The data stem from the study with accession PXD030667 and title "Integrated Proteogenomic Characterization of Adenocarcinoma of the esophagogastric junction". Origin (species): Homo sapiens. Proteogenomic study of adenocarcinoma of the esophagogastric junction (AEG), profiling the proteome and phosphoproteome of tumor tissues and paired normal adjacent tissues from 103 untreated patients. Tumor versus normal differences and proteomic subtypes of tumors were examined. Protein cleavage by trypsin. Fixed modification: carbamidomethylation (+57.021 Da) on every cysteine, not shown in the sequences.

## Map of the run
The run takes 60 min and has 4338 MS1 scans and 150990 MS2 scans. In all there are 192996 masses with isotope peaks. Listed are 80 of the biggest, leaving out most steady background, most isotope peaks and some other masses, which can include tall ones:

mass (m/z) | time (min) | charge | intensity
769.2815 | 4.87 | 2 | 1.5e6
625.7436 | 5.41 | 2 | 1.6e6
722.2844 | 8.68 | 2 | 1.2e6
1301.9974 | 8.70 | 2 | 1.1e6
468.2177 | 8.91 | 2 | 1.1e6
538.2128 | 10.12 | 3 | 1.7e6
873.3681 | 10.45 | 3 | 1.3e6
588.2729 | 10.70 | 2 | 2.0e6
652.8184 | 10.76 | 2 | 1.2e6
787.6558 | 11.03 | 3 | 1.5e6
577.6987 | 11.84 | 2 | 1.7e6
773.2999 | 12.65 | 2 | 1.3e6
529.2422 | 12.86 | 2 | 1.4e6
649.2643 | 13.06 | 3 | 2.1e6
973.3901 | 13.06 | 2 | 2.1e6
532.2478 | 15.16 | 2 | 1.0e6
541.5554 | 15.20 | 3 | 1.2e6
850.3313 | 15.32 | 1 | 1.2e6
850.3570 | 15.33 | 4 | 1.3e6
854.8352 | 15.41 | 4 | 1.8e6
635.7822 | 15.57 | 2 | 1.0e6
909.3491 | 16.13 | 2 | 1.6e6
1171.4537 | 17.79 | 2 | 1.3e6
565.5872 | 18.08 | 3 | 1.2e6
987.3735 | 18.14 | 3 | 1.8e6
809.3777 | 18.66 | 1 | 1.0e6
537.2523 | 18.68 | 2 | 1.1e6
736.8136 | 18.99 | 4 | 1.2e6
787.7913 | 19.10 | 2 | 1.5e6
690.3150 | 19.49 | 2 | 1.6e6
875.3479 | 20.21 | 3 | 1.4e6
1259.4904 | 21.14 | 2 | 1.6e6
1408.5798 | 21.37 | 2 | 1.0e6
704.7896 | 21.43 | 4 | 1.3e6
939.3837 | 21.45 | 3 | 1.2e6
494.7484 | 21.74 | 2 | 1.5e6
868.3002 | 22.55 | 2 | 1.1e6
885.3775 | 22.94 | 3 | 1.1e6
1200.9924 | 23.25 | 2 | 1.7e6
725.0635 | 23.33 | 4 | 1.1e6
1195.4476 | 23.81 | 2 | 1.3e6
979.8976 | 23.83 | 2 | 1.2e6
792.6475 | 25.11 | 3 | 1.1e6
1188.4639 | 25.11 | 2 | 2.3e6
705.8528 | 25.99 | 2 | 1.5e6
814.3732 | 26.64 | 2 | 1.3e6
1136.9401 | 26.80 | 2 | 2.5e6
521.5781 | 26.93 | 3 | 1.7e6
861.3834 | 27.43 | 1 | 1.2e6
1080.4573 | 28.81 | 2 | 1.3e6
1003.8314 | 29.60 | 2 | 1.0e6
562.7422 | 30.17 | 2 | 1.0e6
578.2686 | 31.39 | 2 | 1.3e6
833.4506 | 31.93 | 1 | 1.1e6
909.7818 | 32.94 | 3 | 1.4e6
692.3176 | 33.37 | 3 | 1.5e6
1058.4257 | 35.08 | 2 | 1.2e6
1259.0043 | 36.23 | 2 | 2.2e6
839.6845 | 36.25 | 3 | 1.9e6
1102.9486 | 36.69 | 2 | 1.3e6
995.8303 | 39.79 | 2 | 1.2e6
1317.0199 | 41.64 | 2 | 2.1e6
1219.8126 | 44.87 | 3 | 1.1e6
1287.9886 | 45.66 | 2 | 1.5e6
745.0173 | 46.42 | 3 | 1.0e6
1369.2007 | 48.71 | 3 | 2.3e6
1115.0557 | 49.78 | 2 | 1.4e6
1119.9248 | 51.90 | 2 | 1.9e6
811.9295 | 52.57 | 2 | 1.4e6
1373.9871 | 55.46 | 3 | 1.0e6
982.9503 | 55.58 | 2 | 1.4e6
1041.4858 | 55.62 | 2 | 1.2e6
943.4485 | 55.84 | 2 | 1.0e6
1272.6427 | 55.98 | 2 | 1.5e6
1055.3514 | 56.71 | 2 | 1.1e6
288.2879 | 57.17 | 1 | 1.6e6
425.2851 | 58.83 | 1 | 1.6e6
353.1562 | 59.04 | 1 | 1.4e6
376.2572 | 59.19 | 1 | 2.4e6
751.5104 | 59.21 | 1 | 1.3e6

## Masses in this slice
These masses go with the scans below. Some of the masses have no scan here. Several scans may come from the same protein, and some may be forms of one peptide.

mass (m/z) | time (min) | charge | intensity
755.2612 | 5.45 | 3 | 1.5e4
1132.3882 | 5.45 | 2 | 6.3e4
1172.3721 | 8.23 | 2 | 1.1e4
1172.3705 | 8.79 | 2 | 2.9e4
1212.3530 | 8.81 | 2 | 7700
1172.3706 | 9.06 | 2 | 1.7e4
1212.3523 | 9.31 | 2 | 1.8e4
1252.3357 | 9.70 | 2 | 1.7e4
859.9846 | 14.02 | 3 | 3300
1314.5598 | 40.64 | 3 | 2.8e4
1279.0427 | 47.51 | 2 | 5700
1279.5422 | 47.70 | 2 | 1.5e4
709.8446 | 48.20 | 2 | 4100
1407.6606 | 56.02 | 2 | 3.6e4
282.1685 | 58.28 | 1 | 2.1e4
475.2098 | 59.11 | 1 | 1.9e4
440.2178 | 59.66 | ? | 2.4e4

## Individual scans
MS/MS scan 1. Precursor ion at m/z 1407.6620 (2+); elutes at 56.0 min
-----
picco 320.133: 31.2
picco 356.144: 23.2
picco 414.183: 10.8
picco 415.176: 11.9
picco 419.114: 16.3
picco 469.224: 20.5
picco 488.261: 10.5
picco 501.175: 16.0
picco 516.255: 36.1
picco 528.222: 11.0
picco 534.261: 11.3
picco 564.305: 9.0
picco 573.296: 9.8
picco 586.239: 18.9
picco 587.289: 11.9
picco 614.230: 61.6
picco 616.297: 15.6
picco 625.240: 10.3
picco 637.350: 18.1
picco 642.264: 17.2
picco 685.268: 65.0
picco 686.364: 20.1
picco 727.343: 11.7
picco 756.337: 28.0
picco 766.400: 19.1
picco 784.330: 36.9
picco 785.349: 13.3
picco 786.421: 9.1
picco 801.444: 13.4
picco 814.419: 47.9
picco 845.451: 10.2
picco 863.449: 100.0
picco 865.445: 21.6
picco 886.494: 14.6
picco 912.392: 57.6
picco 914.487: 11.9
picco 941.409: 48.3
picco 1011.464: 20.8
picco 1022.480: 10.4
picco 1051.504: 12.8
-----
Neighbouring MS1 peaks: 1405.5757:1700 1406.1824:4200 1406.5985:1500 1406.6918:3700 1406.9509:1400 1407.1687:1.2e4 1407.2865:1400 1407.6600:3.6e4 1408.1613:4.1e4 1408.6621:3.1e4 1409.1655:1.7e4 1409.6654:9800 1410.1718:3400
Match: [Acetyl]-AHS[Phospho]PVAVQVPGMQNNIADPEELFTK
Conf.: 90%
Alternative assignments: n/a
Source protein: Serine/threonine-protein kinase 26 (STK26, Q9P289)
What each peak is: b3-H3PO4 at 320.13; internal PEE at 356.14; internal PEEL at 469.22; b5-H3PO4 at 516.26; internal PGMQN at 528.22; a5 at 586.24; b6-H3PO4 at 587.29; b5 at 614.23; internal PEELF at 616.30; y5 at 637.35; internal PGMQNN at 642.26; b6 at 685.27; b7-H3PO4 at 686.36; a7 at 756.34; y6 at 766.40; b7 at 784.33; b8-H3PO4 at 814.42; y7 at 863.45; b8 at 912.39; b9 at 1011.46

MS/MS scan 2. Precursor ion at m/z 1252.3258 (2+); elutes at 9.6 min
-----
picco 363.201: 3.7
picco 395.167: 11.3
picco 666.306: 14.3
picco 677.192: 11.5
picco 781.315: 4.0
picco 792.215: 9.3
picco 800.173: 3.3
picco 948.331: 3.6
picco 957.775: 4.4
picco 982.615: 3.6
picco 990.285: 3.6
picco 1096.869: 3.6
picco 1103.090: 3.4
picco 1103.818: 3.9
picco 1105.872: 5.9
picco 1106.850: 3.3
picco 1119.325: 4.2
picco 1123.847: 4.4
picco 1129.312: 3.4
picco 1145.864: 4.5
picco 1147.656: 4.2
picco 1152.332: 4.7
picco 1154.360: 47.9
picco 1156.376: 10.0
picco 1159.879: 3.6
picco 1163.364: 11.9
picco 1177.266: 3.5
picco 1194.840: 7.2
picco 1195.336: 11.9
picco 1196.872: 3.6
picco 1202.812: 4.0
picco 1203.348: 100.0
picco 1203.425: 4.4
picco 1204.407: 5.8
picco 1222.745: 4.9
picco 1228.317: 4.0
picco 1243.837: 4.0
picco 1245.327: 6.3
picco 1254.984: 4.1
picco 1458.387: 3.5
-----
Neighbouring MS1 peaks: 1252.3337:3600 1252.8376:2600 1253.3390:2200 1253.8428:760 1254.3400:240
Match: AEGHS[Phospho]DDES[Phospho]DS[Phospho]EGS[Phospho]DSESTSR
Conf.: 85%
Alternative assignments: another sequence or form (prob. 15%)
Source protein: Serine/threonine-protein kinase 26 (STK26, Q9P289)
What each peak is: y3 at 363.20; b4 at 395.17; y6 at 666.31; b6 at 677.19; b7 at 792.22; y8 at 948.33; b9-H3PO4 at 990.29; prec-H3PO4^2 at 1203.35; y11-H3PO4 at 1203.43; prec-NH3^2 at 1243.84; b13-H3PO4 at 1458.39

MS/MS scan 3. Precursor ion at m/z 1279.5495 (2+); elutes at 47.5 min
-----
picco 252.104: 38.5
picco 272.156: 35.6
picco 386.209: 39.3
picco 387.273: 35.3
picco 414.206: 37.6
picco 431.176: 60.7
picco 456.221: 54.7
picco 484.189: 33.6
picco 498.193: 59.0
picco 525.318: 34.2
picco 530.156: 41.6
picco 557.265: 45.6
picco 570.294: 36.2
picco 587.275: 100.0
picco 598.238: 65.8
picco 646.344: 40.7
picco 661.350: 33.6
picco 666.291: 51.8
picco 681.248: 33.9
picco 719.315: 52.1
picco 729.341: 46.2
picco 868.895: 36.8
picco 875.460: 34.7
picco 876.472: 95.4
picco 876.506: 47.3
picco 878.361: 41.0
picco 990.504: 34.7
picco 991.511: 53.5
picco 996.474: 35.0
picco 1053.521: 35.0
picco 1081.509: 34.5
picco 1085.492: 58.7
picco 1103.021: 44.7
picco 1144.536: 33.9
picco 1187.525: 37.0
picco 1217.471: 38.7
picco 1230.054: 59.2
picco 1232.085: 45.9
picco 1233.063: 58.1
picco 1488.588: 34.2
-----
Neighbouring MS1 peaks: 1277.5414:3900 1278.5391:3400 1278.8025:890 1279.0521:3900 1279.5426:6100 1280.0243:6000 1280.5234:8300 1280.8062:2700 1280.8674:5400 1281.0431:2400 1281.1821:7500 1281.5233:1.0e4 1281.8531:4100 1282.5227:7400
Match: NVM[Oxidation]SAFGLTDDQVS[Phospho]GPPSAPAEDR with an M+1 precursor
Conf.: 55%
Alternative assignments: another sequence or form (prob. 45%)
Source protein: Protein TFG (TFG, Q92734), if the peptide is right
What each peak is: y5 at 587.28; b6 at 666.29; y17-H3PO4^2 at 868.90; y10 at 996.47; prec-H3PO4^2 at 1230.05; y14-NH3 at 1488.59

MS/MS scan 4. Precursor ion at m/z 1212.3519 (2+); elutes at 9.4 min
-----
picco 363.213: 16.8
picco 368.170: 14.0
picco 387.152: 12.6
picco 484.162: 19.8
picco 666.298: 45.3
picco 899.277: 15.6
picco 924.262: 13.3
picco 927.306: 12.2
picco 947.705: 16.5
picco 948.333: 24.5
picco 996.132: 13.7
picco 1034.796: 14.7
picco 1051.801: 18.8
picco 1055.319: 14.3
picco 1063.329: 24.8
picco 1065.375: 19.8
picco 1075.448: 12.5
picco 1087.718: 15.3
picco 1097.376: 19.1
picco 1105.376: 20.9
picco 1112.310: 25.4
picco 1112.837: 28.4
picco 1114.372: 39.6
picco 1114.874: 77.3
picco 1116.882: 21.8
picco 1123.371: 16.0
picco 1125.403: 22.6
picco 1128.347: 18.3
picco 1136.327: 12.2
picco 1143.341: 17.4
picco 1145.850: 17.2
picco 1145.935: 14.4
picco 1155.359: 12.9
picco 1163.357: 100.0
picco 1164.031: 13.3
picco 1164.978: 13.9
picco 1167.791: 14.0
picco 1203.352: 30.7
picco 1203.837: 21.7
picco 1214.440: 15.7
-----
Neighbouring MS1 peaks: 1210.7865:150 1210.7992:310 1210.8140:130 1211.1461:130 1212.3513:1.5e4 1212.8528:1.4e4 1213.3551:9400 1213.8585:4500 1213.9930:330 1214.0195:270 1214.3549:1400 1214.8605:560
Match: AEGHSDDES[Phospho]DS[Phospho]EGS[Phospho]DSESTSR
Conf.: 10%
Alternative assignments: AEGHS[Phospho]DDESDS[Phospho]EGS[Phospho]DSESTSR (prob. 10%); AEGHS[Phospho]DDES[Phospho]DSEGS[Phospho]DSESTSR (prob. 5%); AEGHS[Phospho]DDES[Phospho]DS[Phospho]EGSDSESTSR (prob. 5%); another sequence or form (prob. 70%)
Source protein: Serine/threonine-protein kinase 26 (STK26, Q9P289), if the peptide is right
What each peak is (top candidate): y6 at 666.30; y8 at 948.33; y19-H3PO4^2 at 1063.33; y19^2 at 1112.31; prec-H3PO4^2 at 1163.36; prec-H2O^2 at 1203.35; prec-NH3^2 at 1203.84

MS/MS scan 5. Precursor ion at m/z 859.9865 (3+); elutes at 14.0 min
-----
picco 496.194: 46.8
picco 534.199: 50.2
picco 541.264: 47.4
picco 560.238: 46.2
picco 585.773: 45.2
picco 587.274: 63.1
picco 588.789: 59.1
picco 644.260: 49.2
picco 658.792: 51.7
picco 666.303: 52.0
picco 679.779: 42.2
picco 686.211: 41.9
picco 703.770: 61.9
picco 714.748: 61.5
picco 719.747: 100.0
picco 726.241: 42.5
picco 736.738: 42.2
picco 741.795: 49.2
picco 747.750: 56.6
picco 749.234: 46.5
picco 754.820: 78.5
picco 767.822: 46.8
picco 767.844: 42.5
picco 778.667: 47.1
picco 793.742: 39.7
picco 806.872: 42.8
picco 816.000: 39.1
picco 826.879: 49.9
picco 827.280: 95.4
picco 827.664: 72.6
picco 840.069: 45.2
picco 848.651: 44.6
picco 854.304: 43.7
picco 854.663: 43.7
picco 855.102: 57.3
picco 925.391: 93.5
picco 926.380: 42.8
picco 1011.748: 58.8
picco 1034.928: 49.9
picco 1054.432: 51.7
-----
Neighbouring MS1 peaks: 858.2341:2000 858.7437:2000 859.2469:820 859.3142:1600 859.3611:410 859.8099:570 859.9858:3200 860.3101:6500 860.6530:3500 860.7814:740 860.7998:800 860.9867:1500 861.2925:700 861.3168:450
Match: WKAEGHSDDESDS[Phospho]EGSDSESTSR
Conf.: 30%
Alternative assignments: WKAEGHSDDES[Phospho]DSEGSDSESTSR (prob. 15%); WKAEGHS[Phospho]DDESDSEGSDSESTSR (prob. 10%); another sequence or form (prob. 45%)
Source protein: Serine/threonine-protein kinase 26 (STK26, Q9P289), if the peptide is right
What each peak is (top candidate): y6 at 666.30; b14^2 at 827.28; prec-NH3^3 at 854.30; y9 at 925.39; y10 at 1054.43

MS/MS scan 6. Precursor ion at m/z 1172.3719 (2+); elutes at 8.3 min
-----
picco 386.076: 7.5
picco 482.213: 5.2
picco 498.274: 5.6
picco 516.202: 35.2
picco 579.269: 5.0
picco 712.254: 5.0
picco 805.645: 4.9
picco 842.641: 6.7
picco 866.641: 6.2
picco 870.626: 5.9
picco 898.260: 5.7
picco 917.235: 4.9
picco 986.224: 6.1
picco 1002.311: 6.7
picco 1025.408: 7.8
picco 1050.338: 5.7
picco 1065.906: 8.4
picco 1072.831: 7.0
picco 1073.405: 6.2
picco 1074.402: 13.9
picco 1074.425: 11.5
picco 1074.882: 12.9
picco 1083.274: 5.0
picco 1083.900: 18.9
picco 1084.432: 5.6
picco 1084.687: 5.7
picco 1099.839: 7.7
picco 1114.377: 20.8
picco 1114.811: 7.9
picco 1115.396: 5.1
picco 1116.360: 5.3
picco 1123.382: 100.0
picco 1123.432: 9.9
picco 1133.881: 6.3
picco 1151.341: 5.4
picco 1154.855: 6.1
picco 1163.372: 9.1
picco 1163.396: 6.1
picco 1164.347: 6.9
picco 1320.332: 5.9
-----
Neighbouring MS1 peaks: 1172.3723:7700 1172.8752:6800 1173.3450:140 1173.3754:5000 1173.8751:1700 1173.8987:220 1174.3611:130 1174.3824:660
Match: AEGHSDDES[Phospho]DSEGSDS[Phospho]ESTSR
Conf.: 15%
Alternative assignments: AEGHSDDES[Phospho]DSEGS[Phospho]DSESTSR (prob. 15%); AEGHSDDESDS[Phospho]EGSDS[Phospho]ESTSR (prob. 5%); another sequence or form (prob. 65%)
Source protein: Serine/threonine-protein kinase 26 (STK26, Q9P289), if the peptide is right
What each peak is (top candidate): y5 at 579.27; b7 at 712.25; prec-H3PO4^2 at 1123.38; y11-H3PO4 at 1123.43; prec-H2O^2 at 1163.37

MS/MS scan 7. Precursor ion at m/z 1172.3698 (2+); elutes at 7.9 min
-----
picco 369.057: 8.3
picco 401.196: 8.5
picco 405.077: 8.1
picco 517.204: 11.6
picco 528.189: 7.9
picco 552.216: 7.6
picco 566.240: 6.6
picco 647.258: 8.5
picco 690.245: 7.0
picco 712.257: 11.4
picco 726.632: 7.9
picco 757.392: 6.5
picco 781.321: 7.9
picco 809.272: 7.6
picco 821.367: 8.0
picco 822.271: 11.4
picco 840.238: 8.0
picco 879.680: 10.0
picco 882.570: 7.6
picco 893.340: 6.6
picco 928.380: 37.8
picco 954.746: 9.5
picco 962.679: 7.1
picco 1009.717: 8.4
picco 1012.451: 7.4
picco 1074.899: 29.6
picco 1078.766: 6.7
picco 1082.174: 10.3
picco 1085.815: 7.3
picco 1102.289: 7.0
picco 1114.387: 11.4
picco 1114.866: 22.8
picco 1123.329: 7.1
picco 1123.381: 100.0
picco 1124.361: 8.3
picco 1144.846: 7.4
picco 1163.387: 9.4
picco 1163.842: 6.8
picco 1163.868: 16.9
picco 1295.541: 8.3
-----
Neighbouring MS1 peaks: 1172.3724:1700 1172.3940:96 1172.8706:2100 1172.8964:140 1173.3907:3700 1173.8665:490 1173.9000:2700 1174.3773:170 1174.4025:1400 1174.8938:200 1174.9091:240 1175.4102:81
Match: AEGHSDDES[Phospho]DSEGS[Phospho]DSESTSR
Conf.: 15%
Alternative assignments: AEGHSDDES[Phospho]DSEGSDS[Phospho]ESTSR (prob. 5%); AEGHSDDESDS[Phospho]EGS[Phospho]DSESTSR (prob. 5%); another sequence or form (prob. 75%)
Source protein: Serine/threonine-protein kinase 26 (STK26, Q9P289), if the peptide is right
What each peak is (top candidate): b7 at 712.26; y7 at 781.32; b10 at 1123.33; prec-H3PO4^2 at 1123.38; prec-H2O^2 at 1163.39; prec-NH3^2 at 1163.87

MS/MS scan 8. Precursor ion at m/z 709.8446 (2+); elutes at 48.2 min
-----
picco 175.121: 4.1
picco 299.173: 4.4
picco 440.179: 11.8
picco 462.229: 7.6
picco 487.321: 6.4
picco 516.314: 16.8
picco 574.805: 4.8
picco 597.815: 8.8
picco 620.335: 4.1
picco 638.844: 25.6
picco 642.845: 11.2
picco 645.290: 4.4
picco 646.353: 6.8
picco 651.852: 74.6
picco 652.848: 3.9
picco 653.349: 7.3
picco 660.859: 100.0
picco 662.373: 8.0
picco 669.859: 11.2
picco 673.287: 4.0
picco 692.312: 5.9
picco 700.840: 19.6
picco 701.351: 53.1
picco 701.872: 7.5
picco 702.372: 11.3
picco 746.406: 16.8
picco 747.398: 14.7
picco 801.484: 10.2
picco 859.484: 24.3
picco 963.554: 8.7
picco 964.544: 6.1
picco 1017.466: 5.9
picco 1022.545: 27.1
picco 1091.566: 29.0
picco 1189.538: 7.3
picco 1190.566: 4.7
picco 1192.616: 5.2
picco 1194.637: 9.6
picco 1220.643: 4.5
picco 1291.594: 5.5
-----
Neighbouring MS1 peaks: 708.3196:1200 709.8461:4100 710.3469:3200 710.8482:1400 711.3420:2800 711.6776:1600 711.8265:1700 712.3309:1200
Match: KTS[Phospho]YLTELIDR
Conf.: 98%
Alternative assignments: n/a
Source protein: Serine/threonine-protein kinase 26 (STK26, Q9P289) (or a close relative)
What each peak is: y1 at 175.12; b3-H3PO4 at 299.17; b4-H3PO4 at 462.23; y4 at 516.31; prec-H3PO4^2 at 660.86; b5 at 673.29; prec-H2O^2 at 700.84; y6 at 746.41; y7 at 859.48; y8 at 1022.55; y9-H3PO4 at 1091.57; y9 at 1189.54; y10-H3PO4 at 1192.62

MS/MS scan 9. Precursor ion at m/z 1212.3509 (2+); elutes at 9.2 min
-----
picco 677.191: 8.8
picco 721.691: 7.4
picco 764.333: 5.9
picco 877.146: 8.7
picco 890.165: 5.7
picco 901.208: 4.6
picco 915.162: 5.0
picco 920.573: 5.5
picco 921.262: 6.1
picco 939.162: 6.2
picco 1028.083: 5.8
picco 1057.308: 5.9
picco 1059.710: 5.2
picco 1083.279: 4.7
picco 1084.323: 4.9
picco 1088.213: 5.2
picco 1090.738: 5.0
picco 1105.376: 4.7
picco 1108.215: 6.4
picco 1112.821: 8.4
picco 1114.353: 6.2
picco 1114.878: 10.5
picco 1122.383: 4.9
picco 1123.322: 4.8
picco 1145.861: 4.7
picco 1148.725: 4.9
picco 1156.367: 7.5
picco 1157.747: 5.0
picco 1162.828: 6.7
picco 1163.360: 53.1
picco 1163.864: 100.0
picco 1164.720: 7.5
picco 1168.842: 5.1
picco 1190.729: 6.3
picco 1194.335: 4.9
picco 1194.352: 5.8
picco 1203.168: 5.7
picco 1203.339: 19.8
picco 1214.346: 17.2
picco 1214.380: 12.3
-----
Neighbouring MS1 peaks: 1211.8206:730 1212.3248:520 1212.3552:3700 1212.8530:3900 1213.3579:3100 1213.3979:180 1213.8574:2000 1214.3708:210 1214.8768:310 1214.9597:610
Match: no reliable match

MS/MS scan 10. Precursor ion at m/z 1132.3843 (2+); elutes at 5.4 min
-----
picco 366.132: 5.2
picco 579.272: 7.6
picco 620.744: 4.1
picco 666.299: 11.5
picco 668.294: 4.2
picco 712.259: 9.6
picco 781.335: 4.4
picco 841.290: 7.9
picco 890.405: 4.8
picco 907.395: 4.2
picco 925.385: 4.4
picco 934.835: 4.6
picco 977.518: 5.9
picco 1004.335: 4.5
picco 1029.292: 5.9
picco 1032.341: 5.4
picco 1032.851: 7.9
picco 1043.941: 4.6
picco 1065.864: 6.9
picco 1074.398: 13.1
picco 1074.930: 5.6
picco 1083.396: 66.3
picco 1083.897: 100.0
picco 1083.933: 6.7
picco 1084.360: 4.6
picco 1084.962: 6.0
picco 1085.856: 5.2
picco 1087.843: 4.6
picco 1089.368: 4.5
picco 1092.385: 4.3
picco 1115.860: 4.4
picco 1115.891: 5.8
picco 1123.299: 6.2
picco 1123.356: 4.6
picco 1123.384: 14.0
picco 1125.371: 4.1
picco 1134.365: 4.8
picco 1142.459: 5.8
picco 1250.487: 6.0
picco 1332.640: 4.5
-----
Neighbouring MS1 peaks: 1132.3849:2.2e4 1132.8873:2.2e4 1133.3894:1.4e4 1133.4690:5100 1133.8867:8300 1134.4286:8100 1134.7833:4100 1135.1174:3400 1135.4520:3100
Match: AEGHSDDES[Phospho]DSEGSDSESTSR
Conf.: 55%
Alternative assignments: AEGHSDDESDS[Phospho]EGSDSESTSR (prob. 30%); another sequence or form (prob. 15%)
Source protein: Serine/threonine-protein kinase 26 (STK26, Q9P289)
What each peak is (top candidate): y5 at 579.27; y6 at 666.30; b7 at 712.26; y7 at 781.34; b8 at 841.29; y9 at 925.39; y19^2 at 1032.34; y19^2+i at 1032.85; prec-H3PO4^2 at 1083.40; prec-H3PO4^2+i at 1083.90; b10 at 1123.30; prec-H2O^2 at 1123.38

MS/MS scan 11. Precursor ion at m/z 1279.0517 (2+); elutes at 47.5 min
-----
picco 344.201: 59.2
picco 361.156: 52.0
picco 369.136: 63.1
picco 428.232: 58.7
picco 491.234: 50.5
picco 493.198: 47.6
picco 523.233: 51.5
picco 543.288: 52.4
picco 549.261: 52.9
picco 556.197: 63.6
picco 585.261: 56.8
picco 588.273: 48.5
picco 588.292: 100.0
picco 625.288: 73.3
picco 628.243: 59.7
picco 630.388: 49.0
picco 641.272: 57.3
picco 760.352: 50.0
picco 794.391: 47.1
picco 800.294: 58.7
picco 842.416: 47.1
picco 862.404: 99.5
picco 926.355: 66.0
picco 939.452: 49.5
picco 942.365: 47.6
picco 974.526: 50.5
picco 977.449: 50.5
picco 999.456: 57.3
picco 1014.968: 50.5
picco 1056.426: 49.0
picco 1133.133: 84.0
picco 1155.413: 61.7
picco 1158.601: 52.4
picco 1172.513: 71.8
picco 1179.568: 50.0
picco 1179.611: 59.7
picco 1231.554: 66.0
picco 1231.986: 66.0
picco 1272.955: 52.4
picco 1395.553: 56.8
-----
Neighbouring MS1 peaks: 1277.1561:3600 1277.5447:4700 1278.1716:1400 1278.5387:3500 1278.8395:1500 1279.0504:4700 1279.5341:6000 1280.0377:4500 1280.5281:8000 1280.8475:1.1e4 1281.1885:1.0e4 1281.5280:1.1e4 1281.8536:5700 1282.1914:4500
Match: NVM[Oxidation]SAFGLTDDQVS[Phospho]GPPSAPAEDR
Conf.: 55%
Alternative assignments: another sequence or form (prob. 45%)
Source protein: Protein TFG (TFG, Q92734), if the peptide is right
What each peak is: b3 at 361.16; y8 at 842.42; y9 at 939.45; y22^2 at 1172.51; b12-CH4SO at 1231.55

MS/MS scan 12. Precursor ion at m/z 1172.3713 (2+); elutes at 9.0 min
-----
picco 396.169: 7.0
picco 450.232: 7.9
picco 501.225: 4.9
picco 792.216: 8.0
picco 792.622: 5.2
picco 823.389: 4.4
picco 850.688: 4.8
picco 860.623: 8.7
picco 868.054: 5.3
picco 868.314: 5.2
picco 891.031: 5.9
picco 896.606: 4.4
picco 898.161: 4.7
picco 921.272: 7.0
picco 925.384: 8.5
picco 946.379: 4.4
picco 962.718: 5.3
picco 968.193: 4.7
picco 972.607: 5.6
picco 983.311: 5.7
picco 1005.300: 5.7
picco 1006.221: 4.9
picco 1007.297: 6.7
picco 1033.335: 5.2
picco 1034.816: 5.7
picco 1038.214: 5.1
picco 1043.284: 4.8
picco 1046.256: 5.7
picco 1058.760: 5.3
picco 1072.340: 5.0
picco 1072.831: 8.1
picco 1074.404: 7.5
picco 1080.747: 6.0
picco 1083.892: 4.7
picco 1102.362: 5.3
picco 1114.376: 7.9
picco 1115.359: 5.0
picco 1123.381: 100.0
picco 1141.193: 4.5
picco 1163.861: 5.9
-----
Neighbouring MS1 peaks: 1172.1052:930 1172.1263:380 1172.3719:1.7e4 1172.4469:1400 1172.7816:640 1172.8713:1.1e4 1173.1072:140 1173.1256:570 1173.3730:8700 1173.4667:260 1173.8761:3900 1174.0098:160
Match: AEGHS[Phospho]DDESDS[Phospho]EGSDSESTSR
Conf.: 35%
Alternative assignments: AEGHS[Phospho]DDES[Phospho]DSEGSDSESTSR (prob. 30%); AEGHS[Phospho]DDESDSEGS[Phospho]DSESTSR (prob. 5%); AEGHS[Phospho]DDESDSEGSDS[Phospho]ESTSR (prob. 5%); another sequence or form (prob. 25%)
Source protein: Serine/threonine-protein kinase 26 (STK26, Q9P289), if the peptide is right
What each peak is (top candidate): y4 at 450.23; b7 at 792.22; b8 at 921.27; y9 at 925.38; y18-H2O^2 at 1034.82; y19^2 at 1072.34; prec-H3PO4^2 at 1123.38; prec-NH3^2 at 1163.86

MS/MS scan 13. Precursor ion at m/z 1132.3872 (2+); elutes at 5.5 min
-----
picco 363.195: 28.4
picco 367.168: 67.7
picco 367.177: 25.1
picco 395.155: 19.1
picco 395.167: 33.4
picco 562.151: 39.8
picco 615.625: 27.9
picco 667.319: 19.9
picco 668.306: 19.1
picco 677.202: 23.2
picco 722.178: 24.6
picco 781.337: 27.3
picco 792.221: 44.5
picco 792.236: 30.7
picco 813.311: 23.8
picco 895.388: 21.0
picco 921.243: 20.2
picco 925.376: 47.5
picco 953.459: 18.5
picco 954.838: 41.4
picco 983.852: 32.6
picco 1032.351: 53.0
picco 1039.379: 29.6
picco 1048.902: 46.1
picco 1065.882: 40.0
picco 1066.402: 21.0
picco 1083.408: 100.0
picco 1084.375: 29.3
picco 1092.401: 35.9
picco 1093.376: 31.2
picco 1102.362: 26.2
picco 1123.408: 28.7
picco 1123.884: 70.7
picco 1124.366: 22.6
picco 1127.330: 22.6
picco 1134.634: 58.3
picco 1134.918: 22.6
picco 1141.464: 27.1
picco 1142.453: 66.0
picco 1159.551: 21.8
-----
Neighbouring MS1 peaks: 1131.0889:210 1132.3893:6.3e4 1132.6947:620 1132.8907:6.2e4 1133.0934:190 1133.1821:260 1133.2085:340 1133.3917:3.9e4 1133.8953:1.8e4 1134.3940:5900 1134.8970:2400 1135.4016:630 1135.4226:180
Compared with scan 2, the neutral mass is about 239.88 Da lighter. The peaks in common include that scan's b4, b6, b7 and y3.
Match: AEGHS[Phospho]DDESDSEGSDSESTSR
Conf.: 85%
Alternative assignments: another sequence or form (prob. 15%)
Source protein: Serine/threonine-protein kinase 26 (STK26, Q9P289)
What each peak is: y3 at 363.20; b4 at 395.17; b6 at 677.20; y7 at 781.34; b7 at 792.22; y9 at 925.38; y18-H3PO4^2 at 954.84; y19^2 at 1032.35; prec-H3PO4^2 at 1083.41; prec-NH3^2 at 1123.88; y11 at 1141.46

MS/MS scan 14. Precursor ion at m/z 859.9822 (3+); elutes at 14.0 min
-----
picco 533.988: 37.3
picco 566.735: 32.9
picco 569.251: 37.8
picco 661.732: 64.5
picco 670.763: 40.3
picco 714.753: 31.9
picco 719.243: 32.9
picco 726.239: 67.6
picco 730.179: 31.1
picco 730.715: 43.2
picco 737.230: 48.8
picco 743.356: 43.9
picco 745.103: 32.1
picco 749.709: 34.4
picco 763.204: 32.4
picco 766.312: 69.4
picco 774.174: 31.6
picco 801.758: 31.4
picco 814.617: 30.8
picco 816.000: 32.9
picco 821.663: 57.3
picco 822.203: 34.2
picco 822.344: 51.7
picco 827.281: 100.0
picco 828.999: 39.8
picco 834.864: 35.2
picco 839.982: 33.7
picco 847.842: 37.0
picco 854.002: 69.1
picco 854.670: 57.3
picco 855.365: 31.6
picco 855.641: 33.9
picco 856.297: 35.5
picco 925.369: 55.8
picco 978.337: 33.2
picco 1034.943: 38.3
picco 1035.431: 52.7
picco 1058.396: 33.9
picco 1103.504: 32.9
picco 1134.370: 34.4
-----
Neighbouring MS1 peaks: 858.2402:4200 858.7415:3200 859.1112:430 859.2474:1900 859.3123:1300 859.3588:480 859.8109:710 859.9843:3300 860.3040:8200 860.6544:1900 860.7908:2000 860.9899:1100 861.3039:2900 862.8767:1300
Match: WKAEGHSDDES[Phospho]DSEGSDSESTSR
Conf.: 20%
Alternative assignments: WKAEGHS[Phospho]DDESDSEGSDSESTSR (prob. 20%); WKAEGHSDDESDS[Phospho]EGSDSESTSR (prob. 15%); another sequence or form (prob. 45%)
Source protein: Serine/threonine-protein kinase 26 (STK26, Q9P289), if the peptide is right
What each peak is (top candidate): b11^2 at 661.73; b12^2 at 719.24; b14^2 at 827.28; y9 at 925.37

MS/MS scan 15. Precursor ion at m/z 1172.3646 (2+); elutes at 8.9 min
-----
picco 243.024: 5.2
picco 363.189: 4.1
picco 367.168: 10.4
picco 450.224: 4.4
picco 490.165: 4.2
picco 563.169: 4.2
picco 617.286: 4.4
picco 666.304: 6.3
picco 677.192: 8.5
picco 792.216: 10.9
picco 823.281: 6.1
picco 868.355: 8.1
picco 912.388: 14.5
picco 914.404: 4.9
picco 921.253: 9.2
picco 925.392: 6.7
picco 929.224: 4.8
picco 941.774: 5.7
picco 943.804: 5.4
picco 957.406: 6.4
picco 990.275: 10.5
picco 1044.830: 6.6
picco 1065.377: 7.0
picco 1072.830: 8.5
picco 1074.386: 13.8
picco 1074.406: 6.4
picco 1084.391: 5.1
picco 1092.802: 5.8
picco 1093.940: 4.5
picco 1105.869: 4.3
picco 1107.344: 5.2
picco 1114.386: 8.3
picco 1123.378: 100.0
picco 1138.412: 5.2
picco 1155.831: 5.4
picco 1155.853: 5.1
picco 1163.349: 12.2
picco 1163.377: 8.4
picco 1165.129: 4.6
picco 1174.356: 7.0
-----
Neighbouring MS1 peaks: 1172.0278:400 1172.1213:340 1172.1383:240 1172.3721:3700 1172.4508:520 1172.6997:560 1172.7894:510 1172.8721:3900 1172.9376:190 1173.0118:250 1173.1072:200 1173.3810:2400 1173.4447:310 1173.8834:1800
Compared with scan 13, this peptide measures about 79.95 Da heavier. Recurring here: that scan's b6, b7 and y9.
Match: AEGHS[Phospho]DDES[Phospho]DSEGSDSESTSR
Conf.: 75%
Alternative assignments: AEGHS[Phospho]DDESDS[Phospho]EGSDSESTSR (prob. 15%)
Source protein: Serine/threonine-protein kinase 26 (STK26, Q9P289)
What each peak is (top candidate): y4 at 450.22; y6 at 666.30; b6 at 677.19; b7 at 792.22; b8-H3PO4 at 823.28; y8 at 868.36; b8 at 921.25; y9 at 925.39; b9-H3PO4 at 990.28; prec-H3PO4^2 at 1123.38; prec-H2O^2 at 1163.38

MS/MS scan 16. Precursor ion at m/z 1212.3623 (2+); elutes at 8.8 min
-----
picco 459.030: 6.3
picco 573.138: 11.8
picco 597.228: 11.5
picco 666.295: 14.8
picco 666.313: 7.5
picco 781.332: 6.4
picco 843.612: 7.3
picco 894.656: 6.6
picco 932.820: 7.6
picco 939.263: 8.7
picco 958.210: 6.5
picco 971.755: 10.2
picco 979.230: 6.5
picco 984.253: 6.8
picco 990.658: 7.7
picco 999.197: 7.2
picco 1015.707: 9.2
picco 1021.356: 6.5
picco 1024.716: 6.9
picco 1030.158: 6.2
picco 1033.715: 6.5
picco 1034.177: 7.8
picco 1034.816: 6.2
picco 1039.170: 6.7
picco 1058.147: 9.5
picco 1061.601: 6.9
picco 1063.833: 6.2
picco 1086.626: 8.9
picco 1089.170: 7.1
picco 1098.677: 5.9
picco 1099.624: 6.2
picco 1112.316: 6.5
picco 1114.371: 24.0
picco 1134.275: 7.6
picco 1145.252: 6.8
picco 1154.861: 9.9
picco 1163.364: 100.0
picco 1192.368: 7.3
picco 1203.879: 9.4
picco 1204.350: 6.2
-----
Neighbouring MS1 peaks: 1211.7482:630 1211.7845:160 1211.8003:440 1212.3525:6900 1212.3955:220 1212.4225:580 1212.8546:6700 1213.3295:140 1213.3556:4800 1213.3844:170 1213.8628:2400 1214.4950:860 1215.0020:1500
Match: AEGHSDDES[Phospho]DS[Phospho]EGS[Phospho]DSESTSR
Conf.: 45%
Alternative assignments: another sequence or form (prob. 55%)
Source protein: Serine/threonine-protein kinase 26 (STK26, Q9P289), if the peptide is right
What each peak is: b6 at 597.23; y6 at 666.31; y7 at 781.33; y16^2 at 971.76; y18-H3PO4^2 at 1034.82; y19^2 at 1112.32; prec-H3PO4^2 at 1163.36

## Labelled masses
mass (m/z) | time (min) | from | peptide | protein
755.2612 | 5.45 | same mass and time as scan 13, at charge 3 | AEGHS[Phospho]DDESDSEGSDSESTSR | STK26
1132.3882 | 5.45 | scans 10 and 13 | AEGHS[Phospho]DDESDSEGSDSESTSR | STK26
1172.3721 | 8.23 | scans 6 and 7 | AEGHSDDES[Phospho]DSEGSDS[Phospho]ESTSR (only a guess) | STK26, if the peptide is right
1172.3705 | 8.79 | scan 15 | AEGHS[Phospho]DDES[Phospho]DSEGSDSESTSR (site uncertain) | STK26
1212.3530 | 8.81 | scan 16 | AEGHSDDES[Phospho]DS[Phospho]EGS[Phospho]DSESTSR (only a guess) | STK26, if the peptide is right
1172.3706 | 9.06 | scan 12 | AEGHS[Phospho]DDESDS[Phospho]EGSDSESTSR (only a guess) | STK26, if the peptide is right
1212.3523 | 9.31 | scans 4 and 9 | AEGHSDDES[Phospho]DS[Phospho]EGS[Phospho]DSESTSR (only a guess) | STK26, if the peptide is right
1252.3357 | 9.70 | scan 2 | AEGHS[Phospho]DDES[Phospho]DS[Phospho]EGS[Phospho]DSESTSR | STK26
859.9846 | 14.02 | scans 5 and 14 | WKAEGHSDDESDS[Phospho]EGSDSESTSR (only a guess) | STK26, if the peptide is right
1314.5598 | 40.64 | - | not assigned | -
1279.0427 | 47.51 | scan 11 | NVM[Oxidation]SAFGLTDDQVS[Phospho]GPPSAPAEDR (uncertain) | TFG, if the peptide is right
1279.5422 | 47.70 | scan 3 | NVM[Oxidation]SAFGLTDDQVS[Phospho]GPPSAPAEDR with an M+1 precursor (uncertain) | TFG, if the peptide is right
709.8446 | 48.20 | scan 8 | KTS[Phospho]YLTELIDR | STK26 (or a close relative)
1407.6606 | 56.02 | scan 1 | [Acetyl]-AHS[Phospho]PVAVQVPGMQNNIADPEELFTK | STK26
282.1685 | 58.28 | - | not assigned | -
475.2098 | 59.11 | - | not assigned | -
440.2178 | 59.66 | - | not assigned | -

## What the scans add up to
- Scans 1, 2, 8, 10, 13 and 15: 3 peptides of Serine/threonine-protein kinase 26 (STK26, Q9P289). These scans cover residues 2-26, 280-290 and 296-316 of its 416 residues. 1 of the peptides could also come from a close relative. Scans 4, 5, 6, 7, 12, 14 and 16 may belong here too.